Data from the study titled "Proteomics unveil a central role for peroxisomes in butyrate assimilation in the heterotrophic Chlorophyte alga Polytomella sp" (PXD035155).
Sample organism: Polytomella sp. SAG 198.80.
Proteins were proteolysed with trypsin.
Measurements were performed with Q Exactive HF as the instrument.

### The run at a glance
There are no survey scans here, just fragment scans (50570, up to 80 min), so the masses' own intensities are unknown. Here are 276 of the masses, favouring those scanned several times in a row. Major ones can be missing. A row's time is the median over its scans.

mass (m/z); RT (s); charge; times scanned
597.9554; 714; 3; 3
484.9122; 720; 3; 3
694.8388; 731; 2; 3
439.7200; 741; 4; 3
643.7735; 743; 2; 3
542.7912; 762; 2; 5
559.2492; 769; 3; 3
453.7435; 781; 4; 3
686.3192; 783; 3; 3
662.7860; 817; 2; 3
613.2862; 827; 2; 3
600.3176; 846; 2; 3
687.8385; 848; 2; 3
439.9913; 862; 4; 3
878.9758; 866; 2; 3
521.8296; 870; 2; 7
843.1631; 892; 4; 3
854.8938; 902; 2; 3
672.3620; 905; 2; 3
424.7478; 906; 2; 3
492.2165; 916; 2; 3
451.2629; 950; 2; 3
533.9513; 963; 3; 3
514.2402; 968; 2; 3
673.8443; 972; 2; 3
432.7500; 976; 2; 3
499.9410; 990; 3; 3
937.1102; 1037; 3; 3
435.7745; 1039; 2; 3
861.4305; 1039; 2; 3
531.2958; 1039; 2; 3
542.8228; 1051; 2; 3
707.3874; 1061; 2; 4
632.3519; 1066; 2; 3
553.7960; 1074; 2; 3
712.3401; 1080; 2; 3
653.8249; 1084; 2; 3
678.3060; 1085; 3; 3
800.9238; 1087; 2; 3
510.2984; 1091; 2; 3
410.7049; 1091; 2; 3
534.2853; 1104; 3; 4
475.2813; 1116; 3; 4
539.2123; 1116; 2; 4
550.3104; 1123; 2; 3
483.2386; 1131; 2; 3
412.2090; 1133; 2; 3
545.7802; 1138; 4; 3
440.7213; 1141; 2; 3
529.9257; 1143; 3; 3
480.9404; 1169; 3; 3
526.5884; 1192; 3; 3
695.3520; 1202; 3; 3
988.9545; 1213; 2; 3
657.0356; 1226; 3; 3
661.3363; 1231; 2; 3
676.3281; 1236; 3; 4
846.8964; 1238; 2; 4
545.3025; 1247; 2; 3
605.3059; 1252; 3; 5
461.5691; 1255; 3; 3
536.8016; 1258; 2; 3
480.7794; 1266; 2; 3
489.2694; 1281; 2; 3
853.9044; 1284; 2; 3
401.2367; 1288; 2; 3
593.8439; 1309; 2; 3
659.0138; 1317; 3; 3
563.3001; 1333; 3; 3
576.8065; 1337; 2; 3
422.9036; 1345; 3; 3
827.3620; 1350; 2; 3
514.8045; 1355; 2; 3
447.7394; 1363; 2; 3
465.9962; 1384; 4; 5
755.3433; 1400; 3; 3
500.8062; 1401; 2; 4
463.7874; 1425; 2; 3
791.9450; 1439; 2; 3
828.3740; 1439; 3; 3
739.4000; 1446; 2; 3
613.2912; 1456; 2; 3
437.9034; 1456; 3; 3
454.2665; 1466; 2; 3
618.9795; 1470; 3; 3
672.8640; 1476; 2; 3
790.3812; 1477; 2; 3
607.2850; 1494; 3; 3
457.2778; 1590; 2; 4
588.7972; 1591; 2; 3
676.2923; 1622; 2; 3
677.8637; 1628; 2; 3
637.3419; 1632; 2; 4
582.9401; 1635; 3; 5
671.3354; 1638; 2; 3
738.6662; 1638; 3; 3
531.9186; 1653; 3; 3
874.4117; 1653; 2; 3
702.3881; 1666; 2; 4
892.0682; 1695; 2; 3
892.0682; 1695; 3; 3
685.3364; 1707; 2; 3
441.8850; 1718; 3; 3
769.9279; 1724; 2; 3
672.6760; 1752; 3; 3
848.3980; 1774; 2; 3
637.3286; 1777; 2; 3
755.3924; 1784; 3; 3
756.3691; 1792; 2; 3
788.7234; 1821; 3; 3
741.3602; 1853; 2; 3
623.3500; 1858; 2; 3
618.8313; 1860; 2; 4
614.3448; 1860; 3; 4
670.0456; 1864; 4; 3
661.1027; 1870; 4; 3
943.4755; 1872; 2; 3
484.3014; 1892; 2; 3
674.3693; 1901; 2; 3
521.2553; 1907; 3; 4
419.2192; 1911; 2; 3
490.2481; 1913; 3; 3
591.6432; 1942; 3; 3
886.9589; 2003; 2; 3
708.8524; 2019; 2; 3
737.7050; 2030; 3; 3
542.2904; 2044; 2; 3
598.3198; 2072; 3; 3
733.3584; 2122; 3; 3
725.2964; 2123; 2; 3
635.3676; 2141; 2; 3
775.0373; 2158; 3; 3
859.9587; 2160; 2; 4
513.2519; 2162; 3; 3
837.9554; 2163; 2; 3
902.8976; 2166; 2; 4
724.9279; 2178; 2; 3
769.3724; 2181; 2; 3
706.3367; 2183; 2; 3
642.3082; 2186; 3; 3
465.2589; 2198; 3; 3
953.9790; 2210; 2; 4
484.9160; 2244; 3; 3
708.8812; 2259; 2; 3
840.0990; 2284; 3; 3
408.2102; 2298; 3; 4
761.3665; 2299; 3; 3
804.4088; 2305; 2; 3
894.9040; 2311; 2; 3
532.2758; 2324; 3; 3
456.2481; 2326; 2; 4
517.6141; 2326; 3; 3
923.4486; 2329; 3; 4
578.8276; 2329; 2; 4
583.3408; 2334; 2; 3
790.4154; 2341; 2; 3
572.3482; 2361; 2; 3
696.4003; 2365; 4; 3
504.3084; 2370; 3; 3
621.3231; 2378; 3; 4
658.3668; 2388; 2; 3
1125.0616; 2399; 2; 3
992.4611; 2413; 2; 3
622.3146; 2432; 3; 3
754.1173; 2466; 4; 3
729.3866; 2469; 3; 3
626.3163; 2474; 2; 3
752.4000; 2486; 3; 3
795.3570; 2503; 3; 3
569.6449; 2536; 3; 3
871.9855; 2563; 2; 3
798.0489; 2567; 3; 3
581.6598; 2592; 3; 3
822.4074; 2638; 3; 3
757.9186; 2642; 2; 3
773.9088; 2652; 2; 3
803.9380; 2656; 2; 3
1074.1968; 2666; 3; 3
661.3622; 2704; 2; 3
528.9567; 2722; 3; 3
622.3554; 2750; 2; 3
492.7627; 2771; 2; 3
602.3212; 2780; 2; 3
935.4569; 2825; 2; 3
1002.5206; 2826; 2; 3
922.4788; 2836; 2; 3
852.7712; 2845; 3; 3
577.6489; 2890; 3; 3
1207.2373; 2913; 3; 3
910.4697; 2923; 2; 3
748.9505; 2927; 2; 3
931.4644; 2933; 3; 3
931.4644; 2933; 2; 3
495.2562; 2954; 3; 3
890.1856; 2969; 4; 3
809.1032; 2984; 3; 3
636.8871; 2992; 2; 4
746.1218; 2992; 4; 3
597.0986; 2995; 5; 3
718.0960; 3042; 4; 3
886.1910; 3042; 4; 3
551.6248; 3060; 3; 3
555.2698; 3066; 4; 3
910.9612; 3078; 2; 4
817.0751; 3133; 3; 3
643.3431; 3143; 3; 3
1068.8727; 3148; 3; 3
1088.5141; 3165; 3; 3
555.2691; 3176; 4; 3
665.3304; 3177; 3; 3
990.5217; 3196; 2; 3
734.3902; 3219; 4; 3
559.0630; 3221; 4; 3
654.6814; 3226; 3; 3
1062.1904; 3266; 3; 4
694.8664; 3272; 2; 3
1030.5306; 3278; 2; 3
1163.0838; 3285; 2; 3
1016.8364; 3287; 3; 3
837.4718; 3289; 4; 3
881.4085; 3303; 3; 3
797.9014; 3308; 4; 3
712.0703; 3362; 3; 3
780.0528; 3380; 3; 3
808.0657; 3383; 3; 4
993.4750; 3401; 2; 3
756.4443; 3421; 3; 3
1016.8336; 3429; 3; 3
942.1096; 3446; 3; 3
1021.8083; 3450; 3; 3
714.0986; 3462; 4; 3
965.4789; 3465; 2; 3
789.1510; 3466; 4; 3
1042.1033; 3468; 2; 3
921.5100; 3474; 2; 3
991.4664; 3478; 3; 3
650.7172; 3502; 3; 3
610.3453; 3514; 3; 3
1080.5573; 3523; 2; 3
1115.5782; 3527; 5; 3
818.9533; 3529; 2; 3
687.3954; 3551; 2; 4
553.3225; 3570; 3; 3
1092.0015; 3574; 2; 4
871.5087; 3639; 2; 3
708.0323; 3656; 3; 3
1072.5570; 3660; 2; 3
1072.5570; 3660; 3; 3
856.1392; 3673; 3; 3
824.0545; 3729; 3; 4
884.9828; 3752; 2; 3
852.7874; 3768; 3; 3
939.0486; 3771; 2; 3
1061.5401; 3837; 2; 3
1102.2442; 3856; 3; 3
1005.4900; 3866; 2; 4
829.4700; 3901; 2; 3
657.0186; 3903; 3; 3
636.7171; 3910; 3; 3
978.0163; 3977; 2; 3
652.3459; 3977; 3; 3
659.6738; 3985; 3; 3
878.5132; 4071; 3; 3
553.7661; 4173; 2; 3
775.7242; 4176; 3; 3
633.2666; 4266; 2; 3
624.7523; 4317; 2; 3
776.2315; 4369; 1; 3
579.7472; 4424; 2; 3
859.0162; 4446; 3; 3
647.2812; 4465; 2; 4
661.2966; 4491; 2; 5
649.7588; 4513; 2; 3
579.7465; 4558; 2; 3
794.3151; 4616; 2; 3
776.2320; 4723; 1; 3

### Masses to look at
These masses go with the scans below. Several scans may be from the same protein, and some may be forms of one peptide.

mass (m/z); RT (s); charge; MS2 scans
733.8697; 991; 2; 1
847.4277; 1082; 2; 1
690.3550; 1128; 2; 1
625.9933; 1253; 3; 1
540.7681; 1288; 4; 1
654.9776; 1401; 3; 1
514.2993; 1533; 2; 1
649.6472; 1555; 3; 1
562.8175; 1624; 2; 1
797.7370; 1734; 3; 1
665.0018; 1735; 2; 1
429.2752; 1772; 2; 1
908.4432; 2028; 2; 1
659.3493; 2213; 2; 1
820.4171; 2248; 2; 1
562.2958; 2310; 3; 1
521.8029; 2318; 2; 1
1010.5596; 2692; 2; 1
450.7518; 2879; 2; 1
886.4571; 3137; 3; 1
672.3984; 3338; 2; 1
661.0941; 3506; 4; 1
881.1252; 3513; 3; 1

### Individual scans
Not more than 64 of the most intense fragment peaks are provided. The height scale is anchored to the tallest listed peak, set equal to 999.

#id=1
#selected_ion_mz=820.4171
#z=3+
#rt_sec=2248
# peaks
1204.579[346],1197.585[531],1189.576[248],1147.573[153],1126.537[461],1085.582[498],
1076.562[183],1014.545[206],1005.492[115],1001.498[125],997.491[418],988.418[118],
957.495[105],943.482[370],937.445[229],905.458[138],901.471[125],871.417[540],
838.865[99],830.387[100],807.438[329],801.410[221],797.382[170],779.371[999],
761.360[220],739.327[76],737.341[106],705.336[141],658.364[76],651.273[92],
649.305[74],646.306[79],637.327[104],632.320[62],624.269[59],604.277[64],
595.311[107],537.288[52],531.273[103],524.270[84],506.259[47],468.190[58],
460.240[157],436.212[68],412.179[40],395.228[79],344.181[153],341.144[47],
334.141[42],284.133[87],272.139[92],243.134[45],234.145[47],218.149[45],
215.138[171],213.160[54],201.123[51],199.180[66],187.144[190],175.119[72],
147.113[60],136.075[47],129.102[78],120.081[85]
Peak annotations: 147.113 -> y1 +K, 234.145 -> y2 +S, 460.240 -> y4 +PE, 531.273 -> y5 +A, 646.306 -> y6 +D, 871.417 -> y8 +PQ, 436.212 -> y8++, 1014.545 -> b10, 1085.582 -> b11 +A, 129.102 -> y1-H2O, 1147.573 -> b22-H2O++, 120.081 -> immonium F
Potential peptides: {"KGLTTAEIEAAFQQVPQDAPESK isolated at M+1": "60%", "KGLTTAEIEAAFQ(deam)QVPQDAPESK": "20%", "KGLTTAEIEAAFQQ(deam)VPQDAPESK": "10%"}
A deamidated peptide is hard to tell from a heavier isotope of the unmodified one.
Source protein: Peroxisomal membrane protein PEX14 (PPAR00522_LOCUS12217, A0A7S0V2V5, Polytomella parva)

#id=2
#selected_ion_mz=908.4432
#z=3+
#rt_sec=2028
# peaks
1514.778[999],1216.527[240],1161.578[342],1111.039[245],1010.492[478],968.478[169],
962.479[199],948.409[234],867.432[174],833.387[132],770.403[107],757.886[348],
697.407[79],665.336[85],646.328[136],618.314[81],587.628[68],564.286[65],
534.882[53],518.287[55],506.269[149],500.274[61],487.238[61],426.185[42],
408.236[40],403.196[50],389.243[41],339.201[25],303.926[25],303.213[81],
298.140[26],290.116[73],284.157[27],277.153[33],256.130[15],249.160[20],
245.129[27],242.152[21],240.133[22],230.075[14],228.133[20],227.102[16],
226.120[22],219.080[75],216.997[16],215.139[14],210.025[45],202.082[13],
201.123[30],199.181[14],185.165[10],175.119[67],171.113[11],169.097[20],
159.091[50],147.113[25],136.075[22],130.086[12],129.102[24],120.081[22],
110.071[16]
Peak annotations: 175.119 -> y1 +R, 303.213 -> y2 +K, 618.314 -> y5 +EAD, 1514.778 -> y13, 757.886 -> y13++, 1010.492 -> y18++, 219.080 -> b2 +M(ox)A, 290.116 -> b3 +A, 403.196 -> b4 +L, 226.120 -> b3-CH4SO, 339.201 -> b4-CH4SO, 298.140 -> int PEA, 120.081 -> immonium F
Potential peptides: {"M(ox)AALTSLGDDAFPEALKTEQEADKR": "90%"}
Source protein: PPM-type phosphatase domain-containing protein (PPAR00522_LOCUS18656, A0A7S0VLJ0, Polytomella parva)

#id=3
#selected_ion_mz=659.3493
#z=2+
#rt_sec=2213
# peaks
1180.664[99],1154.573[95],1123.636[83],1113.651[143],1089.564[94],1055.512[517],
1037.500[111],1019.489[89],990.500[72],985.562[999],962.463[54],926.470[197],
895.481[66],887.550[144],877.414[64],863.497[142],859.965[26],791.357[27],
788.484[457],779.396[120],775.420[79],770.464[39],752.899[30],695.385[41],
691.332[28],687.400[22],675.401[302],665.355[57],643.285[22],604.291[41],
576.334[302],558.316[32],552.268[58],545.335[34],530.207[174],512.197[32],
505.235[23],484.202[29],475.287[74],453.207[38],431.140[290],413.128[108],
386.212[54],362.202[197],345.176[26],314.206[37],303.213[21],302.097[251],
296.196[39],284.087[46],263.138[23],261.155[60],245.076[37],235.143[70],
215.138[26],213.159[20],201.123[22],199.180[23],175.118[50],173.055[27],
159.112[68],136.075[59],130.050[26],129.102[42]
Peak annotations: 261.155 -> y2 +NK, 362.202 -> y3 +T, 475.287 -> y4 +I, 576.334 -> y5 +T, 675.401 -> y6 +V, 788.484 -> y7 +L, 887.550 -> y8 +V, 130.050 -> b1 +(ac)-S, 302.097 -> b3 +GD, 431.140 -> b4 +E, 530.207 -> b5 +V, 129.102 -> y1-H2O, 345.176 -> y3-NH3, 284.087 -> b3-H2O, 413.128 -> b4-H2O, 512.197 -> b5-H2O, 173.055 -> int GD, 201.123 -> int VT, 213.159 -> int VL, 215.138 -> int TI, 245.076 -> int DE, 296.196 -> int LVT-H2O, 314.206 -> int LVT
Potential peptides: {"(ac)-SGDEVLVTITNK": "99%"}
Source protein: 3-hydroxyisobutyryl-CoA hydrolase (PPAR00522_LOCUS14719, A0A7S0YNW8, Polytomella parva)

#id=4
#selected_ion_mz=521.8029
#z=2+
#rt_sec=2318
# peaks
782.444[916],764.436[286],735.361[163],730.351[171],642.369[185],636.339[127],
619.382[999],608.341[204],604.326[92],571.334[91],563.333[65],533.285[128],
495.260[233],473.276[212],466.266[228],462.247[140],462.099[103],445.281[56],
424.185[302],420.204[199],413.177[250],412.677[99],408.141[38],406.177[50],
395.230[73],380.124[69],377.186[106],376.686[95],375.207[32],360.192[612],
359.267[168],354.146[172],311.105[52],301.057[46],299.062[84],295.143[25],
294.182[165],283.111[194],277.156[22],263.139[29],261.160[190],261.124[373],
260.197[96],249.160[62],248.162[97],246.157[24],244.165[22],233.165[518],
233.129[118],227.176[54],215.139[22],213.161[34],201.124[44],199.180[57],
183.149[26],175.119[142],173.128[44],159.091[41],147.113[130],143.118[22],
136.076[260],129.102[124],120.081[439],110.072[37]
Peak annotations: 147.113 -> y1 +K, 260.197 -> y2 +L, 359.267 -> y3 +V, 619.382 -> y5 +PY, 782.444 -> y6 +Y, 261.160 -> b2 +FL, 129.102 -> y1-H2O, 233.165 -> a2, 360.192 -> int PYV, 424.185 -> int YPY, 473.276 -> int PYVL, 120.081 -> immonium F, 136.076 -> immonium Y
Potential peptides: {"FLYPYVLK": "75%", "other": "25%"}
Source protein: Peroxisomal membrane protein PEX14 (PPAR00522_LOCUS12217, A0A7S0V2V5, Polytomella parva), if the peptide is right

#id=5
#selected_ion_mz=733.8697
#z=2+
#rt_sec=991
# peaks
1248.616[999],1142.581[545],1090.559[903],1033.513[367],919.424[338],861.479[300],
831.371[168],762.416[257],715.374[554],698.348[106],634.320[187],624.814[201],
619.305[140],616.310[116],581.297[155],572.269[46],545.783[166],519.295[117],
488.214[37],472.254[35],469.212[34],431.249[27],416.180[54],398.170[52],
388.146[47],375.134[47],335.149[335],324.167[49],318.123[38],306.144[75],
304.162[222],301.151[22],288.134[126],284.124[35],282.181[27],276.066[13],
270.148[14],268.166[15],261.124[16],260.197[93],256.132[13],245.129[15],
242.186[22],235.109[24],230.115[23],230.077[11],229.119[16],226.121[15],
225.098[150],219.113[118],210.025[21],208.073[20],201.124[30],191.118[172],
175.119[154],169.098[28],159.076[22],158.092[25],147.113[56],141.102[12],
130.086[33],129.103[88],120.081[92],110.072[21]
Peak annotations: 147.113 -> y1 +K, 260.197 -> y2 +L, 519.295 -> y4 +C(cam)V, 634.320 -> y5 +D, 762.416 -> y6 +K, 861.479 -> y7 +V, 431.249 -> y7++, 1090.559 -> y10 +GGD, 545.783 -> y10++, 581.297 -> y11++ +A, 1248.616 -> y12 +S, 624.814 -> y12++, 698.348 -> y13++ +F, 219.113 -> b2 +AF, 306.144 -> b3 +S, 129.103 -> y1-H2O, 130.086 -> y1-NH3, 242.186 -> y2-H2O, 616.310 -> y5-H2O, 288.134 -> b3-H2O, 191.118 -> a2, 159.076 -> int SA, 230.077 -> int GGD, 235.109 -> int FS, 276.066 -> int DC(cam), 375.134 -> int DC(cam)V, 488.214 -> int DC(cam)VL, 120.081 -> immonium F
Potential peptides: {"AFSAGGDVKDC(cam)VLK": "99%"}
Source protein: 3-hydroxyisobutyryl-CoA hydrolase (PPAR00522_LOCUS14719, A0A7S0YNW8, Polytomella parva)

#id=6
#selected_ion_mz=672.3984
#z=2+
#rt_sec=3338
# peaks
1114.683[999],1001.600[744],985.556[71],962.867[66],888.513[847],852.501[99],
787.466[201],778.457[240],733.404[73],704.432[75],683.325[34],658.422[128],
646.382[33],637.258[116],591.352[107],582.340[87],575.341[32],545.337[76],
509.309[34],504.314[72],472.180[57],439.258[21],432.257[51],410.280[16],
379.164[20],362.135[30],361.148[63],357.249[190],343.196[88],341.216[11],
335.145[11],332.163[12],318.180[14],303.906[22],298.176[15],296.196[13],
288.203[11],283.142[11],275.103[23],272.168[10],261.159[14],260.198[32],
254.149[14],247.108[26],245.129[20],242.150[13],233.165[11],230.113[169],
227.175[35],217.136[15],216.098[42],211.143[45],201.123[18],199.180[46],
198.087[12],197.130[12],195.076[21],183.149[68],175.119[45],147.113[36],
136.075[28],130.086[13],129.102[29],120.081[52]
Peak annotations: 175.119 -> y1 +R, 432.257 -> y4 +SAV, 545.337 -> y5 +I, 658.422 -> y6 +L, 787.466 -> y7 +E, 888.513 -> y8 +T, 1001.600 -> y9 +L, 1114.683 -> y10 +L, 230.113 -> b2 +TQ, 343.196 -> b3 +L, 439.258 -> b4-NH3, 199.180 -> int LL-CO, 201.123 -> int IS, 227.175 -> int LL, 242.150 -> int QL
Potential peptides: {"TQLLTELISAVR": "99%"}
Source protein: Peroxisomal membrane protein PEX14 (PPAR00522_LOCUS12217, A0A7S0V2V5, Polytomella parva)

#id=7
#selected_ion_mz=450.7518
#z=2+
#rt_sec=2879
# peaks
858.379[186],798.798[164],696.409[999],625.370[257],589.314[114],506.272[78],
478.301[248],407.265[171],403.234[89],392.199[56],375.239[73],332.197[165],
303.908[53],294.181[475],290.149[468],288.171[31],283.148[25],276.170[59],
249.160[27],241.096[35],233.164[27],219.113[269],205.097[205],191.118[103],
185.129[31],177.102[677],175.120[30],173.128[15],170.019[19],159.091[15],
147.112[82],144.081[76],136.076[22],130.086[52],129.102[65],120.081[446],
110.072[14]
Peak annotations: 147.112 -> y1 +K, 294.181 -> y2 +F, 407.265 -> y3 +L, 478.301 -> y4 +A, 625.370 -> y5 +F, 696.409 -> y6 +A, 205.097 -> b2 +GF, 129.102 -> y1-H2O, 130.086 -> y1-NH3, 276.170 -> y2-H2O, 589.314 -> b6-H2O, 177.102 -> a2, 185.129 -> int AL, 191.118 -> int FA-CO, 219.113 -> int FA, 290.149 -> int AFA, 332.197 -> int FAL, 403.234 -> int AFAL, 120.081 -> immonium F
Potential peptides: {"GFAFALFK": "99%"}
Source protein: RRM domain-containing protein (PPAR00522_LOCUS14892, A0A7S0V4Z4, Polytomella parva)

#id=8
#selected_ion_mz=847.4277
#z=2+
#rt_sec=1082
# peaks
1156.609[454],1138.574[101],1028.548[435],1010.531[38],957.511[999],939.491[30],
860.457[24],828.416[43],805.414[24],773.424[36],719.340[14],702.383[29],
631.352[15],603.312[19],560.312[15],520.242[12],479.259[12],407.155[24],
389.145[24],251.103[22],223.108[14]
Peak annotations: 560.312 -> y6, 631.352 -> y7 +A, 702.383 -> y8 +A, 773.424 -> y9 +A, 860.457 -> y10 +S, 957.511 -> y11 +P, 479.259 -> y11++, 1028.548 -> y12 +A, 1156.609 -> y13 +Q, 251.103 -> b2 +SY, 939.491 -> y11-H2O, 1010.531 -> y12-H2O, 407.155 -> b4-H2O, 520.242 -> b5-H2O, 719.340 -> b7-H2O, 223.108 -> a2
Potential peptides: {"SYSSIQAPSAAATAAAAR": "99%"}
Source protein: 3-hydroxyisobutyryl-CoA hydrolase (PPAR00522_LOCUS14719, A0A7S0YNW8, Polytomella parva)

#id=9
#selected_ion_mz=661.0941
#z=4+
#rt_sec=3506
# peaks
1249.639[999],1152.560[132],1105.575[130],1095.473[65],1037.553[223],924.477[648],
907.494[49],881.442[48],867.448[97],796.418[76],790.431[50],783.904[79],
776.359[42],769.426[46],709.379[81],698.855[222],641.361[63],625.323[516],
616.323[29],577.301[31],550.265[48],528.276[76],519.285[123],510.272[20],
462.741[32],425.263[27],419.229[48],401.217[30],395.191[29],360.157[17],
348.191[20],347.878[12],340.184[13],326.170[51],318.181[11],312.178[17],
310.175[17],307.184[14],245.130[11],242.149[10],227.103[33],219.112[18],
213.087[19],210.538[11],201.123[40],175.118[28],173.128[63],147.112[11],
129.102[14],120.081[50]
Peak annotations: 175.118 -> y1 +R, 312.178 -> y2 +H, 425.263 -> y3 +L, 709.379 -> y5 +HF, 796.418 -> y6 +S, 867.448 -> y7 +A, 924.477 -> y8 +G, 462.741 -> y8++, 1037.553 -> y9 +I, 519.285 -> y9++, 1249.639 -> y11 +PD, 625.323 -> y11++, 698.855 -> y12++ +F, 783.904 -> y14++ +GL, 201.123 -> b2 +TV, 348.191 -> b3 +F, 419.229 -> b4 +A, 550.265 -> b5 +M, 776.359 -> b7 +PE, 510.272 -> y9-H2O++, 616.323 -> y11-H2O++, 401.217 -> b4-H2O, 173.128 -> a2, 213.087 -> int PD, 219.112 -> int FA, 227.103 -> int PE, 242.149 -> int IGA, 318.181 -> int VFA, 326.170 -> int PEV, 360.157 -> int FPD, 120.081 -> immonium F
Potential peptides: {"TVFAMPEVSIGLFPDIGASHFLHR": "99%"}
Source protein: 3-hydroxyisobutyryl-CoA hydrolase (PPAR00522_LOCUS14719, A0A7S0YNW8, Polytomella parva)

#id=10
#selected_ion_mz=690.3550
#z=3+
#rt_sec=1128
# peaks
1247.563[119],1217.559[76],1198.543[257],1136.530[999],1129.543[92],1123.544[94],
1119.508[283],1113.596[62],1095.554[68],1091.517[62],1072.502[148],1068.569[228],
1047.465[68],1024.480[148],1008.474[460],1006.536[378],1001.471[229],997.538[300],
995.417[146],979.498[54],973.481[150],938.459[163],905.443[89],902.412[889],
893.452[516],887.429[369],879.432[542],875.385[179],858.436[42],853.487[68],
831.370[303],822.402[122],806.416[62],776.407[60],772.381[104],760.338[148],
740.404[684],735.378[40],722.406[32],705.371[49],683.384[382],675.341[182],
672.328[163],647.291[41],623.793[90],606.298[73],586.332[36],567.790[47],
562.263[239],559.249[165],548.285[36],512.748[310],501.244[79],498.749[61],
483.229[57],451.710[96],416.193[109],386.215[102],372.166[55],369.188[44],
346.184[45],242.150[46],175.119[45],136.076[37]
Peak annotations: 175.119 -> y1 +R, 386.215 -> y3 +PN, 586.332 -> y5 +TV, 683.384 -> y6 +P, 740.404 -> y7 +G, 853.487 -> y8 +L, 997.538 -> y10 +GS, 1068.569 -> y11 +A, 483.229 -> b4, 760.338 -> b6 +YN, 831.370 -> b7 +A, 416.193 -> b7++, 902.412 -> b8 +A, 451.710 -> b8++, 1001.471 -> b9 +V, 501.244 -> b9++, 1072.502 -> b10 +A, 1129.543 -> b11 +G, 369.188 -> y3-NH3, 722.406 -> y7-H2O, 372.166 -> b6-NH3++, 1198.543 -> b12-H2O, 973.481 -> a9, 136.076 -> immonium Y
Potential peptides: {"RPNDYNAAVAGSLGPTVPNR": "99%"}
Source protein: Splicing factor U2af large subunit (PPAR00522_LOCUS7038, A0A7S0USS5, Polytomella parva)
Looks chimeric with: LQQEGFLSEGNR/2 at m/z 689.34, with 242.150 -> b2, 346.184 -> y3, 675.341 -> y6, 879.432 -> y8, 1008.474 -> y9, 1136.530 -> y10

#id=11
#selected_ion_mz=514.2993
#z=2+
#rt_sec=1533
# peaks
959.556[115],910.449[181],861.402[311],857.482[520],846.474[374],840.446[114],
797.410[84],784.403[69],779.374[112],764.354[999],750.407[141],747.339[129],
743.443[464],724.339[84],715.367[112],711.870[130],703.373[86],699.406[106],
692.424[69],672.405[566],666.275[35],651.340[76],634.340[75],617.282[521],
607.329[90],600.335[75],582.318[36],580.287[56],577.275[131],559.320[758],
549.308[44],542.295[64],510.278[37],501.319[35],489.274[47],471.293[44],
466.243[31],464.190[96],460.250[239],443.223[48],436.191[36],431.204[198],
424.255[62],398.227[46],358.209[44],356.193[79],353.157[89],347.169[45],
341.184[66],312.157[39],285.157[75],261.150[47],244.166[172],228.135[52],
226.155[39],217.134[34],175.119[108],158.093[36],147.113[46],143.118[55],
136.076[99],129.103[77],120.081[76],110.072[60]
Peak annotations: 175.119 -> y1 +R, 347.169 -> y3 +GD, 460.250 -> y4 +I, 559.320 -> y5 +V, 672.405 -> y6 +I, 743.443 -> y7 +A, 857.482 -> y8 +N, 285.157 -> b3 +GLN, 356.193 -> b4 +A, 158.093 -> y1-NH3, 443.223 -> y4-NH3, 542.295 -> y5-NH3, 143.118 -> a2
Potential peptides: {"GLNAIVIGDR": "99%"}
Source protein: Splicing factor U2af large subunit (PPAR00522_LOCUS7038, A0A7S0USS5, Polytomella parva)

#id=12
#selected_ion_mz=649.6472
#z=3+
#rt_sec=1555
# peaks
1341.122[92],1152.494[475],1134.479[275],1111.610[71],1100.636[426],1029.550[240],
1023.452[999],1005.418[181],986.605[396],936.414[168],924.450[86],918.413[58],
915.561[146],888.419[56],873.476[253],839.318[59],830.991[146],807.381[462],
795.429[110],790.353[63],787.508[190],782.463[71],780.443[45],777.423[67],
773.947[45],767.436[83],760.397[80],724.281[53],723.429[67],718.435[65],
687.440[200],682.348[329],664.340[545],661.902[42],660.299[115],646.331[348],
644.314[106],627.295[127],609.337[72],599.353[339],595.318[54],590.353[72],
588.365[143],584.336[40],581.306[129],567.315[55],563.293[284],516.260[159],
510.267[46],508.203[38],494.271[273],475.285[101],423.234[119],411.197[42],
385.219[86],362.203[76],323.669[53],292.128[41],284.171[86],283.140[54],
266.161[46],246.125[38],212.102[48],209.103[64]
Peak annotations: 284.171 -> y2 +HK, 385.219 -> y3 +T, 516.260 -> y4 +M, 644.314 -> y5 +Q, 807.381 -> y6 +Y, 936.414 -> y7 +E, 1023.452 -> y8 +S, 1152.494 -> y9 +E, 209.103 -> b2 +HA, 423.234 -> b4 +TL, 494.271 -> b5 +A, 581.306 -> b6 +S, 682.348 -> b7 +T, 795.429 -> b8 +L, 266.161 -> y2-H2O, 627.295 -> y5-NH3, 790.353 -> y6-NH3, 918.413 -> y7-H2O, 1134.479 -> y9-H2O, 563.293 -> b6-H2O, 664.340 -> b7-H2O, 777.423 -> b8-H2O, 767.436 -> a8, 292.128 -> int YQ, 508.203 -> int SEYQ
Potential peptides: {"HATLASTLESEYQMTHK": "99%"}
Source protein: 3-hydroxyisobutyryl-CoA hydrolase (PPAR00522_LOCUS14719, A0A7S0YNW8, Polytomella parva)
Looks chimeric with: VPNAQVVILGTGK/2 at m/z 648.39, with 362.203 -> y4, 475.285 -> y5, 510.267 -> b5, 609.337 -> b6, 687.440 -> y7

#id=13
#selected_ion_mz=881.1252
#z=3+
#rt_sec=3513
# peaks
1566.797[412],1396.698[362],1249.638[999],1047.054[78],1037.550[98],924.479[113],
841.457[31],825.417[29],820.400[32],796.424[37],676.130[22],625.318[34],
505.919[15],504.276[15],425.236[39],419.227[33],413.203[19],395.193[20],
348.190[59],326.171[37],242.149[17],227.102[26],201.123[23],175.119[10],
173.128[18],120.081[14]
The same neutral mass as scan 9, in a different charge state and at about the same time. Recurring here: scan 9's b3, b4, y1, y6, y8, y9, y11 and y11++.
Peak annotations: 175.119 -> y1 +R, 796.424 -> y6, 924.479 -> y8 +GA, 1037.550 -> y9 +I, 1249.638 -> y11 +PD, 625.318 -> y11++, 1396.698 -> y12 +F, 1566.797 -> y14 +GL, 201.123 -> b2 +TV, 348.190 -> b3 +F, 419.227 -> b4 +A, 425.236 -> y7-H2O++, 173.128 -> a2, 227.102 -> int PE, 242.149 -> int IGA, 326.171 -> int PEV, 413.203 -> int PEVS, 120.081 -> immonium F
Potential peptides: {"TVFAMPEVSIGLFPDIGASHFLHR": "90%"}
Source protein: 3-hydroxyisobutyryl-CoA hydrolase (PPAR00522_LOCUS14719, A0A7S0YNW8, Polytomella parva)

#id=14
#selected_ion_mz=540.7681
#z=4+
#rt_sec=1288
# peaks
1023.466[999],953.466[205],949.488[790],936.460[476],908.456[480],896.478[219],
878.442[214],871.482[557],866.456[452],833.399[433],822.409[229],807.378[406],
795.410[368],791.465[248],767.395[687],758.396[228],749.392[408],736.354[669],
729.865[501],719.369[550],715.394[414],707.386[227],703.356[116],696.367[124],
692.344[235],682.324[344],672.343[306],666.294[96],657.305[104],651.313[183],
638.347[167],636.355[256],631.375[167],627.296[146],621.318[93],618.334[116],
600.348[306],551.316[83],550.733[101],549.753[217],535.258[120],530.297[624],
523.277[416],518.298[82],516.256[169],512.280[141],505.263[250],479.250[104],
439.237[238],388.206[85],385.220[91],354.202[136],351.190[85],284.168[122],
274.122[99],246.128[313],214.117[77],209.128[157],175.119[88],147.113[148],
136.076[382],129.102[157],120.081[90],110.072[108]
Compared with scan 12, this peptide measures about 213.12 Da heavier. The peaks in common include scan 12's y2, y3, y4, y6 and y8. Moved by the same mass: scan 12's b4 to 636.355 (b6 here), b5 to 707.386 (b7 here).
Peak annotations: 147.113 -> y1 +K, 284.168 -> y2 +H, 385.220 -> y3 +T, 516.256 -> y4 +M, 807.378 -> y6 +YQ, 1023.466 -> y8 +SE, 351.190 -> b3 +GRH, 523.277 -> b5 +AT, 636.355 -> b6 +L, 707.386 -> b7 +A, 354.202 -> b7++, 129.102 -> y1-H2O, 627.296 -> y5-NH3, 505.263 -> b5-H2O, 878.442 -> b9-NH3, 439.237 -> b9-H2O++, 110.072 -> immonium H, 136.076 -> immonium Y
Potential peptides: {"GRHATLASTLESEYQMTHK": "99%"}
Source protein: 3-hydroxyisobutyryl-CoA hydrolase (PPAR00522_LOCUS14719, A0A7S0YNW8, Polytomella parva)

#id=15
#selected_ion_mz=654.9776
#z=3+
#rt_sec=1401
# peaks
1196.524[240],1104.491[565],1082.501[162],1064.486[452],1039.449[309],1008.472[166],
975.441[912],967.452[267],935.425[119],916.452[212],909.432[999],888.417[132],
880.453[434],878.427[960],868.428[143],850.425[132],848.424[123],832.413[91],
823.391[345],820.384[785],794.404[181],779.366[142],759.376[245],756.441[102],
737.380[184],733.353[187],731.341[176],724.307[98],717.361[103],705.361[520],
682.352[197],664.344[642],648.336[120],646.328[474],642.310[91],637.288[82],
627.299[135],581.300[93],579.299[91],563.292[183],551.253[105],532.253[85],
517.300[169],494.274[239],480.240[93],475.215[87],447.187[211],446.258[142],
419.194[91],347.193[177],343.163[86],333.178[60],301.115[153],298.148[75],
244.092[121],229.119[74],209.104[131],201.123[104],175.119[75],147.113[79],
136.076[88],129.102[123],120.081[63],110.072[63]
Relative to scan 12, the neutral mass is about 15.99 Da heavier. Shared peaks include that scan's b2, b5, b6 and b7. Shifted by that mass: that scan's y4 to 532.253, y6 to 823.391, y8 to 1039.449.
Peak annotations: 147.113 -> y1 +K, 532.253 -> y4 +M(ox)TH, 823.391 -> y6 +YQ, 1039.449 -> y8 +SE, 209.104 -> b2 +HA, 494.274 -> b5 +TLA, 581.300 -> b6 +S, 682.352 -> b7 +T, 129.102 -> y1-H2O, 642.310 -> y5-H2O, 759.376 -> y6-CH4SO, 888.417 -> y7-CH4SO, 1104.491 -> y9-CH4SO, 563.292 -> b6-H2O, 664.344 -> b7-H2O, 110.072 -> immonium H, 136.076 -> immonium Y
Potential peptides: {"HATLASTLESEYQM(ox)THK": "99%"}
Source protein: 3-hydroxyisobutyryl-CoA hydrolase (PPAR00522_LOCUS14719, A0A7S0YNW8, Polytomella parva)

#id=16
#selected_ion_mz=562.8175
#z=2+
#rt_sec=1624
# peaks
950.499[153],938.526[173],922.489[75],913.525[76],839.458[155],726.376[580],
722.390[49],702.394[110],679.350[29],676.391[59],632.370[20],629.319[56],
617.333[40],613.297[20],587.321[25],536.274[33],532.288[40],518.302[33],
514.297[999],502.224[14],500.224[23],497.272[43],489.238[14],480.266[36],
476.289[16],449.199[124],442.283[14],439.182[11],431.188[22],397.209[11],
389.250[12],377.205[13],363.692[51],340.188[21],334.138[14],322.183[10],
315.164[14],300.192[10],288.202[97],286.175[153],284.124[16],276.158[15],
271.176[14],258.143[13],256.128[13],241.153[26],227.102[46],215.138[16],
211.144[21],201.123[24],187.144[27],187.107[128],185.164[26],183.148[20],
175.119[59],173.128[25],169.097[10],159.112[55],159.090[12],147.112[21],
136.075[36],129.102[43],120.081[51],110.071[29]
Peak annotations: 175.119 -> y1 +R, 288.202 -> y2 +I, 514.297 -> y4 +PE, 629.319 -> y5 +D, 315.164 -> y5++, 726.376 -> y6 +P, 363.692 -> y6++, 839.458 -> y7 +I, 938.526 -> y8 +V, 187.107 -> b2 +SV, 286.175 -> b3 +V, 271.176 -> y2-NH3, 497.272 -> y4-NH3, 169.097 -> b2-H2O, 159.112 -> a2, 183.148 -> int IP-CO, 211.144 -> int IP, 227.102 -> int PE, 340.188 -> int PEI, 439.182 -> int PDPE
Potential peptides: {"SVVIPDPEIR": "99%"}
Source protein: PPM-type phosphatase domain-containing protein (PPAR00522_LOCUS18656, A0A7S0VLJ0, Polytomella parva)

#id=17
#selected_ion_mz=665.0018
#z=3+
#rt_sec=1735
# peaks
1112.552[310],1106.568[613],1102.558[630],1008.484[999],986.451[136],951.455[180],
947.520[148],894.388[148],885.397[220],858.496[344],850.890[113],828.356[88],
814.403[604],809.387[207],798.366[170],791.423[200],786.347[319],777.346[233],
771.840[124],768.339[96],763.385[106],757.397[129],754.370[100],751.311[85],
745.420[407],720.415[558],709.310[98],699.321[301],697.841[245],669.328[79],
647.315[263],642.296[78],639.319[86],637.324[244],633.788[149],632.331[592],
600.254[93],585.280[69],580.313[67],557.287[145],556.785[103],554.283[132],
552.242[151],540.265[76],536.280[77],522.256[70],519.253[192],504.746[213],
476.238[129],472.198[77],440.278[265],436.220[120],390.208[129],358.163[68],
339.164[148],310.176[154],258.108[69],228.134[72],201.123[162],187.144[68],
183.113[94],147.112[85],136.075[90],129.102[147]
Peak annotations: 147.112 -> y1 +K, 310.176 -> y2 +Y, 757.397 -> y7, 814.403 -> y8 +G, 951.455 -> y9 +H, 476.238 -> y9++, 1008.484 -> y10 +G, 504.746 -> y10++, 554.283 -> y11++ +V, 647.315 -> y12++ +W, 697.841 -> y13++ +T, 754.370 -> y14++ +L, 129.102 -> y1-H2O, 339.164 -> b3-H2O, 580.313 -> b5-H2O, 201.123 -> a2, 228.134 -> int GAV, 136.075 -> immonium Y
Potential peptides: {"EVQQLTWVGHGGYGAVYK isolated at M+1": "98%"}
Source protein: Protein kinase domain-containing protein (PPAR00522_LOCUS5704, A0A7S0UQW8, Polytomella parva)

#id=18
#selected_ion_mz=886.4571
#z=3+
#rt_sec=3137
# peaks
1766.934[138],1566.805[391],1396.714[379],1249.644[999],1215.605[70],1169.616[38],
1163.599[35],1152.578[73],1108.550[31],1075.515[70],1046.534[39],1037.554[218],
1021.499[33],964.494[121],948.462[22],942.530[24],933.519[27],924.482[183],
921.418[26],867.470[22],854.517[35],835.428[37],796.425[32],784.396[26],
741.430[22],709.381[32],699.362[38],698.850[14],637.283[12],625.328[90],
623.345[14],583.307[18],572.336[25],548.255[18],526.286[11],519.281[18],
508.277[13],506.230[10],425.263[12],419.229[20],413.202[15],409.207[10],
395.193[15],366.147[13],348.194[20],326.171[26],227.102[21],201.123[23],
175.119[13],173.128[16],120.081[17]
Compared with scan 13, the neutral mass is about 16.00 Da heavier. The peaks in common include that scan's y1, y6, y8, y9, y11, y11++, y12 and y14.
Peak annotations: 175.119 -> y1 +R, 425.263 -> y3 +LH, 572.336 -> y4 +F, 709.381 -> y5 +H, 796.425 -> y6 +S, 867.470 -> y7 +A, 924.482 -> y8 +G, 1037.554 -> y9 +I, 519.281 -> y9++, 1152.578 -> y10 +D, 1249.644 -> y11 +P, 625.328 -> y11++, 1396.714 -> y12 +F, 698.850 -> y12++, 1566.805 -> y14 +GL, 1766.934 -> y16 +SI, 933.519 -> y17++ +V, 1046.534 -> y19++ +PE, 201.123 -> b2 +TV, 348.194 -> b3 +F, 419.229 -> b4 +A, 548.255 -> b5-H2O, 173.128 -> a2, 227.102 -> int PE, 326.171 -> int PEV, 366.147 -> int FAM(ox), 413.202 -> int PEVS, 526.286 -> int PEVSI, 583.307 -> int PEVSIG, 120.081 -> immonium F
Potential peptides: {"TVFAM(ox)PEVSIGLFPDIGASHFLHR": "99%"}
Source protein: 3-hydroxyisobutyryl-CoA hydrolase (PPAR00522_LOCUS14719, A0A7S0YNW8, Polytomella parva)

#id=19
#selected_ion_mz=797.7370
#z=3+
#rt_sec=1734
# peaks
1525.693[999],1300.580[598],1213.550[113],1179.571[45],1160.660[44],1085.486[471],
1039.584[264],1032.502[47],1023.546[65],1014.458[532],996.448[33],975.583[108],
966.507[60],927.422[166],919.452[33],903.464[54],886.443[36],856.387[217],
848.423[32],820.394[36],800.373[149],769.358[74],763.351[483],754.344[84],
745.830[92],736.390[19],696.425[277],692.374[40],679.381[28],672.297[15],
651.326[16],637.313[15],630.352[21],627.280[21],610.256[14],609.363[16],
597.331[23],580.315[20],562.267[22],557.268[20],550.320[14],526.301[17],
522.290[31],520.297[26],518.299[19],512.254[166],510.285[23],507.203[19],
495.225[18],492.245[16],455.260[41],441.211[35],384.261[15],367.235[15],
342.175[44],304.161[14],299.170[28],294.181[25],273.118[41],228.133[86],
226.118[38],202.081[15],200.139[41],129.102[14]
Peak annotations: 304.161 -> y2 +ER, 512.254 -> y4 +AH, 627.280 -> y5 +D, 769.358 -> y7 +AA, 856.387 -> y8 +S, 927.422 -> y9 +A, 1014.458 -> y10 +S, 1085.486 -> y11 +A, 1213.550 -> y12 +Q, 1300.580 -> y13 +S, 1525.693 -> y15 +PQ, 763.351 -> y15++, 228.133 -> b2 +NL, 342.175 -> b3 +N, 455.260 -> b4 +L, 526.301 -> b5 +A, 597.331 -> b6 +A, 495.225 -> y4-NH3, 610.256 -> y5-NH3, 996.448 -> y10-H2O, 754.344 -> y15-H2O++, 679.381 -> b7-NH3, 736.390 -> b8-NH3, 200.139 -> a2, 226.118 -> int PQ, 299.170 -> int NLA, 367.235 -> int VGLP
Potential peptides: {"NLNLAAVGLPQSQASASAADAHER": "99%"}
Source protein: Splicing factor U2af large subunit (PPAR00522_LOCUS7038, A0A7S0USS5, Polytomella parva)

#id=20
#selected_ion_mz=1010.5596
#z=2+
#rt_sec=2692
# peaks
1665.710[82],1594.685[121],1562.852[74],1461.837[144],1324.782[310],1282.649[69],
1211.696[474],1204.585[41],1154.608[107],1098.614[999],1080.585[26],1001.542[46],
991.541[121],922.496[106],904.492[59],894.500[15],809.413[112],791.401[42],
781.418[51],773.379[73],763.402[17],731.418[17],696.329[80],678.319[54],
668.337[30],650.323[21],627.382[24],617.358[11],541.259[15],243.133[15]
Peak annotations: 627.382 -> y5, 1098.614 -> y10, 1211.696 -> y11 +L, 1324.782 -> y12 +L, 1461.837 -> y13 +H, 731.418 -> y13++, 696.329 -> b7, 809.413 -> b8 +L, 922.496 -> b9 +L, 541.259 -> b6-H2O, 678.319 -> b7-H2O, 791.401 -> b8-H2O, 904.492 -> b9-H2O, 668.337 -> a7, 781.418 -> a8, 894.500 -> a9, 1001.542 -> precursor-H2O++, 243.133 -> int EL
Potential peptides: {"ESGLATHLLPSSSLPELIR": "90%"}
Source protein: 3-hydroxyisobutyryl-CoA hydrolase (PPAR00522_LOCUS14719, A0A7S0YNW8, Polytomella parva)

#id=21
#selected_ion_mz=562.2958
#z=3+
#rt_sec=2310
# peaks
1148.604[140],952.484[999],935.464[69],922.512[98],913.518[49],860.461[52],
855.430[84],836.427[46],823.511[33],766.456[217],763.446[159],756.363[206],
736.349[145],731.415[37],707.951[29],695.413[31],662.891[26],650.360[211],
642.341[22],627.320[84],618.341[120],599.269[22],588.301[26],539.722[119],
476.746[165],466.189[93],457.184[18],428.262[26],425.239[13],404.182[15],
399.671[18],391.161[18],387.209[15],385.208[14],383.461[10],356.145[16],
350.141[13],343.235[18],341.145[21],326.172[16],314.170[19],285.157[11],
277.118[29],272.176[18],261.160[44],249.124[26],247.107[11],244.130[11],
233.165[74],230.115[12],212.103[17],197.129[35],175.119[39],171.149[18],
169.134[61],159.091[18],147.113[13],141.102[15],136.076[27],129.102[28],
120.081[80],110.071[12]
Peak annotations: 175.119 -> y1 +R, 627.320 -> y5, 756.363 -> y6 +E, 855.430 -> y7 +V, 952.484 -> y8 +P, 476.746 -> y8++, 1148.604 -> y10 +PV, 261.160 -> b2 +FL, 935.464 -> y8-NH3, 233.165 -> a2, 169.134 -> int PV-CO, 197.129 -> int PV, 249.124 -> int FE-CO, 277.118 -> int FE, 326.172 -> int EPV, 425.239 -> int VPVE, 110.071 -> immonium H, 120.081 -> immonium F
Potential peptides: {"FLFEPVPVESHLDR": "99%"}
Source protein: SEC63 domain-containing protein (PPAR00522_LOCUS18188, A0A7S0VCB6, Polytomella parva)

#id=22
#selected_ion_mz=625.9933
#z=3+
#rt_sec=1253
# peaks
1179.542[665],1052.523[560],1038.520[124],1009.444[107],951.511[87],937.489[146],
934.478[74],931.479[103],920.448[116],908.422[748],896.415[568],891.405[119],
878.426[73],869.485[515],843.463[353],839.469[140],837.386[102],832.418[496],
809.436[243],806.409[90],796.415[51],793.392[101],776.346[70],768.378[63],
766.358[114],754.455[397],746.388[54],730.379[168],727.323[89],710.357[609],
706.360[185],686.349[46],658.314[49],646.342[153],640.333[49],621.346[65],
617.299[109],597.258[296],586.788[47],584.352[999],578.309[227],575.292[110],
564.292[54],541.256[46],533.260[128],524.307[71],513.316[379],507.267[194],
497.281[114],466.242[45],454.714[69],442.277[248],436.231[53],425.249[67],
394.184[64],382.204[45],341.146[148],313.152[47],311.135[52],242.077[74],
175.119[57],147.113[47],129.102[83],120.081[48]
Peak annotations: 175.119 -> y1 +R, 442.277 -> y4 +GPL, 513.316 -> y5 +A, 584.352 -> y6 +A, 754.455 -> y8 +GI, 869.485 -> y9 +D, 394.184 -> b5, 507.267 -> b6 +I, 578.309 -> b7 +A, 706.360 -> b8 +Q, 793.392 -> b9 +S, 908.422 -> b10 +D, 454.714 -> b10++, 1179.542 -> b13 +VDG, 425.249 -> y4-NH3, 891.405 -> b10-NH3
Potential peptides: {"AAGGHIAQSDVDGIAAGPLR": "99%"}
Source protein: PPM-type phosphatase domain-containing protein (PPAR00522_LOCUS18656, A0A7S0VLJ0, Polytomella parva)

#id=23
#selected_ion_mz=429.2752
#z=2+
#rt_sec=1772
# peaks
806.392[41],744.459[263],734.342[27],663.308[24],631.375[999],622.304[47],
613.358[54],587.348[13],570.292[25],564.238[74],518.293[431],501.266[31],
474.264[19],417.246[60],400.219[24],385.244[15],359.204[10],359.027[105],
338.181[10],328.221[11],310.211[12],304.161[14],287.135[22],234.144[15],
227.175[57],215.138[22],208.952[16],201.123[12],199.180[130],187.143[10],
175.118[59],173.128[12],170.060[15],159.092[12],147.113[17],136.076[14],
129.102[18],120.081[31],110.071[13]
Peak annotations: 147.113 -> y1 +K, 417.246 -> y5, 518.293 -> y6 +T, 631.375 -> y7 +L, 744.459 -> y8 +L, 227.175 -> b2 +LL, 129.102 -> y1-H2O, 201.123 -> y2-NH3, 400.219 -> y5-NH3, 501.266 -> y6-NH3, 199.180 -> a2, 187.143 -> int LT-CO, 215.138 -> int LT, 310.211 -> int LLT-H2O, 328.221 -> int LLT
Potential peptides: {"LLLTAGAAK": "95%"}
Source protein: SEC63 domain-containing protein (PPAR00522_LOCUS18188, A0A7S0VCB6, Polytomella parva)

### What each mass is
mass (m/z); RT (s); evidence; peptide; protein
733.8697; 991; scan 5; AFSAGGDVKDC(cam)VLK; 3-hydroxyisobutyryl-CoA hydrolase (A0A7S0YNW8)
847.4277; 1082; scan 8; SYSSIQAPSAAATAAAAR; 3-hydroxyisobutyryl-CoA hydrolase (A0A7S0YNW8)
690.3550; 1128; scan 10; RPNDYNAAVAGSLGPTVPNR; Splicing factor U2af large subunit (A0A7S0USS5)
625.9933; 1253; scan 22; AAGGHIAQSDVDGIAAGPLR; PPM-type phosphatase domain-containing protein (A0A7S0VLJ0)
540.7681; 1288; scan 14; GRHATLASTLESEYQMTHK; 3-hydroxyisobutyryl-CoA hydrolase (A0A7S0YNW8)
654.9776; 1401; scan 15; HATLASTLESEYQM(ox)THK; 3-hydroxyisobutyryl-CoA hydrolase (A0A7S0YNW8)
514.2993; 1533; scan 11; GLNAIVIGDR; Splicing factor U2af large subunit (A0A7S0USS5)
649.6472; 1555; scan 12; HATLASTLESEYQMTHK; 3-hydroxyisobutyryl-CoA hydrolase (A0A7S0YNW8)
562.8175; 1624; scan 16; SVVIPDPEIR; PPM-type phosphatase domain-containing protein (A0A7S0VLJ0)
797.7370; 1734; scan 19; NLNLAAVGLPQSQASASAADAHER; Splicing factor U2af large subunit (A0A7S0USS5)
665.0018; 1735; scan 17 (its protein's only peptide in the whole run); EVQQLTWVGHGGYGAVYK isolated at M+1; Protein kinase domain-containing protein (A0A7S0UQW8) (rests on one peptide)
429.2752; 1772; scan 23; LLLTAGAAK; SEC63 domain-containing protein (A0A7S0VCB6)
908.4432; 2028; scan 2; M(ox)AALTSLGDDAFPEALKTEQEADKR; PPM-type phosphatase domain-containing protein (A0A7S0VLJ0)
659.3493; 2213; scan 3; (ac)-SGDEVLVTITNK; 3-hydroxyisobutyryl-CoA hydrolase (A0A7S0YNW8)
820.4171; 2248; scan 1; KGLTTAEIEAAFQQVPQDAPESK isolated at M+1 (uncertain); Peroxisomal membrane protein PEX14 (A0A7S0V2V5)
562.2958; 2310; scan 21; FLFEPVPVESHLDR; SEC63 domain-containing protein (A0A7S0VCB6)
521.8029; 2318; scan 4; FLYPYVLK (uncertain); Peroxisomal membrane protein PEX14 (A0A7S0V2V5), if the peptide is right
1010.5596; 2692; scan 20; ESGLATHLLPSSSLPELIR; 3-hydroxyisobutyryl-CoA hydrolase (A0A7S0YNW8)
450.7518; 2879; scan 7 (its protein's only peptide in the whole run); GFAFALFK; RRM domain-containing protein (A0A7S0V4Z4) (rests on one peptide)
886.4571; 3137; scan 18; TVFAM(ox)PEVSIGLFPDIGASHFLHR; 3-hydroxyisobutyryl-CoA hydrolase (A0A7S0YNW8)
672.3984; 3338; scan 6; TQLLTELISAVR; Peroxisomal membrane protein PEX14 (A0A7S0V2V5)
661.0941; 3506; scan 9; TVFAMPEVSIGLFPDIGASHFLHR; 3-hydroxyisobutyryl-CoA hydrolase (A0A7S0YNW8)
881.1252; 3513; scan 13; TVFAMPEVSIGLFPDIGASHFLHR; 3-hydroxyisobutyryl-CoA hydrolase (A0A7S0YNW8)

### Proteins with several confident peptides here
- Scans 1 and 6: 2 peptides of Peroxisomal membrane protein PEX14 (PPAR00522_LOCUS12217, A0A7S0V2V5, Polytomella parva). These scans cover residues 61-83 and 185-196 of its 560 residues. Scan 4 may belong here too.
- Scans 2, 16 and 22: 3 peptides of PPM-type phosphatase domain-containing protein (PPAR00522_LOCUS18656, A0A7S0VLJ0, Polytomella parva). These scans cover residues 128-152, 239-258 and 277-286 of its 496 residues.
- Scans 3, 5, 8, 9, 12, 13, 14, 15, 18 and 20: 7 peptides of 3-hydroxyisobutyryl-CoA hydrolase (PPAR00522_LOCUS14719, A0A7S0YNW8, Polytomella parva). These scans cover residues 2-13, 62-75, 133-156, 179-197, 314-332 and 402-419 of its 419 residues.
- Scans 10, 11 and 19: 3 peptides of Splicing factor U2af large subunit (PPAR00522_LOCUS7038, A0A7S0USS5, Polytomella parva). These scans cover residues 242-285 and 344-353 of its 488 residues.
- Scans 21 and 23: 2 peptides of SEC63 domain-containing protein (PPAR00522_LOCUS18188, A0A7S0VCB6, Polytomella parva). These scans cover residues 128-136 and 213-226 of its 539 residues.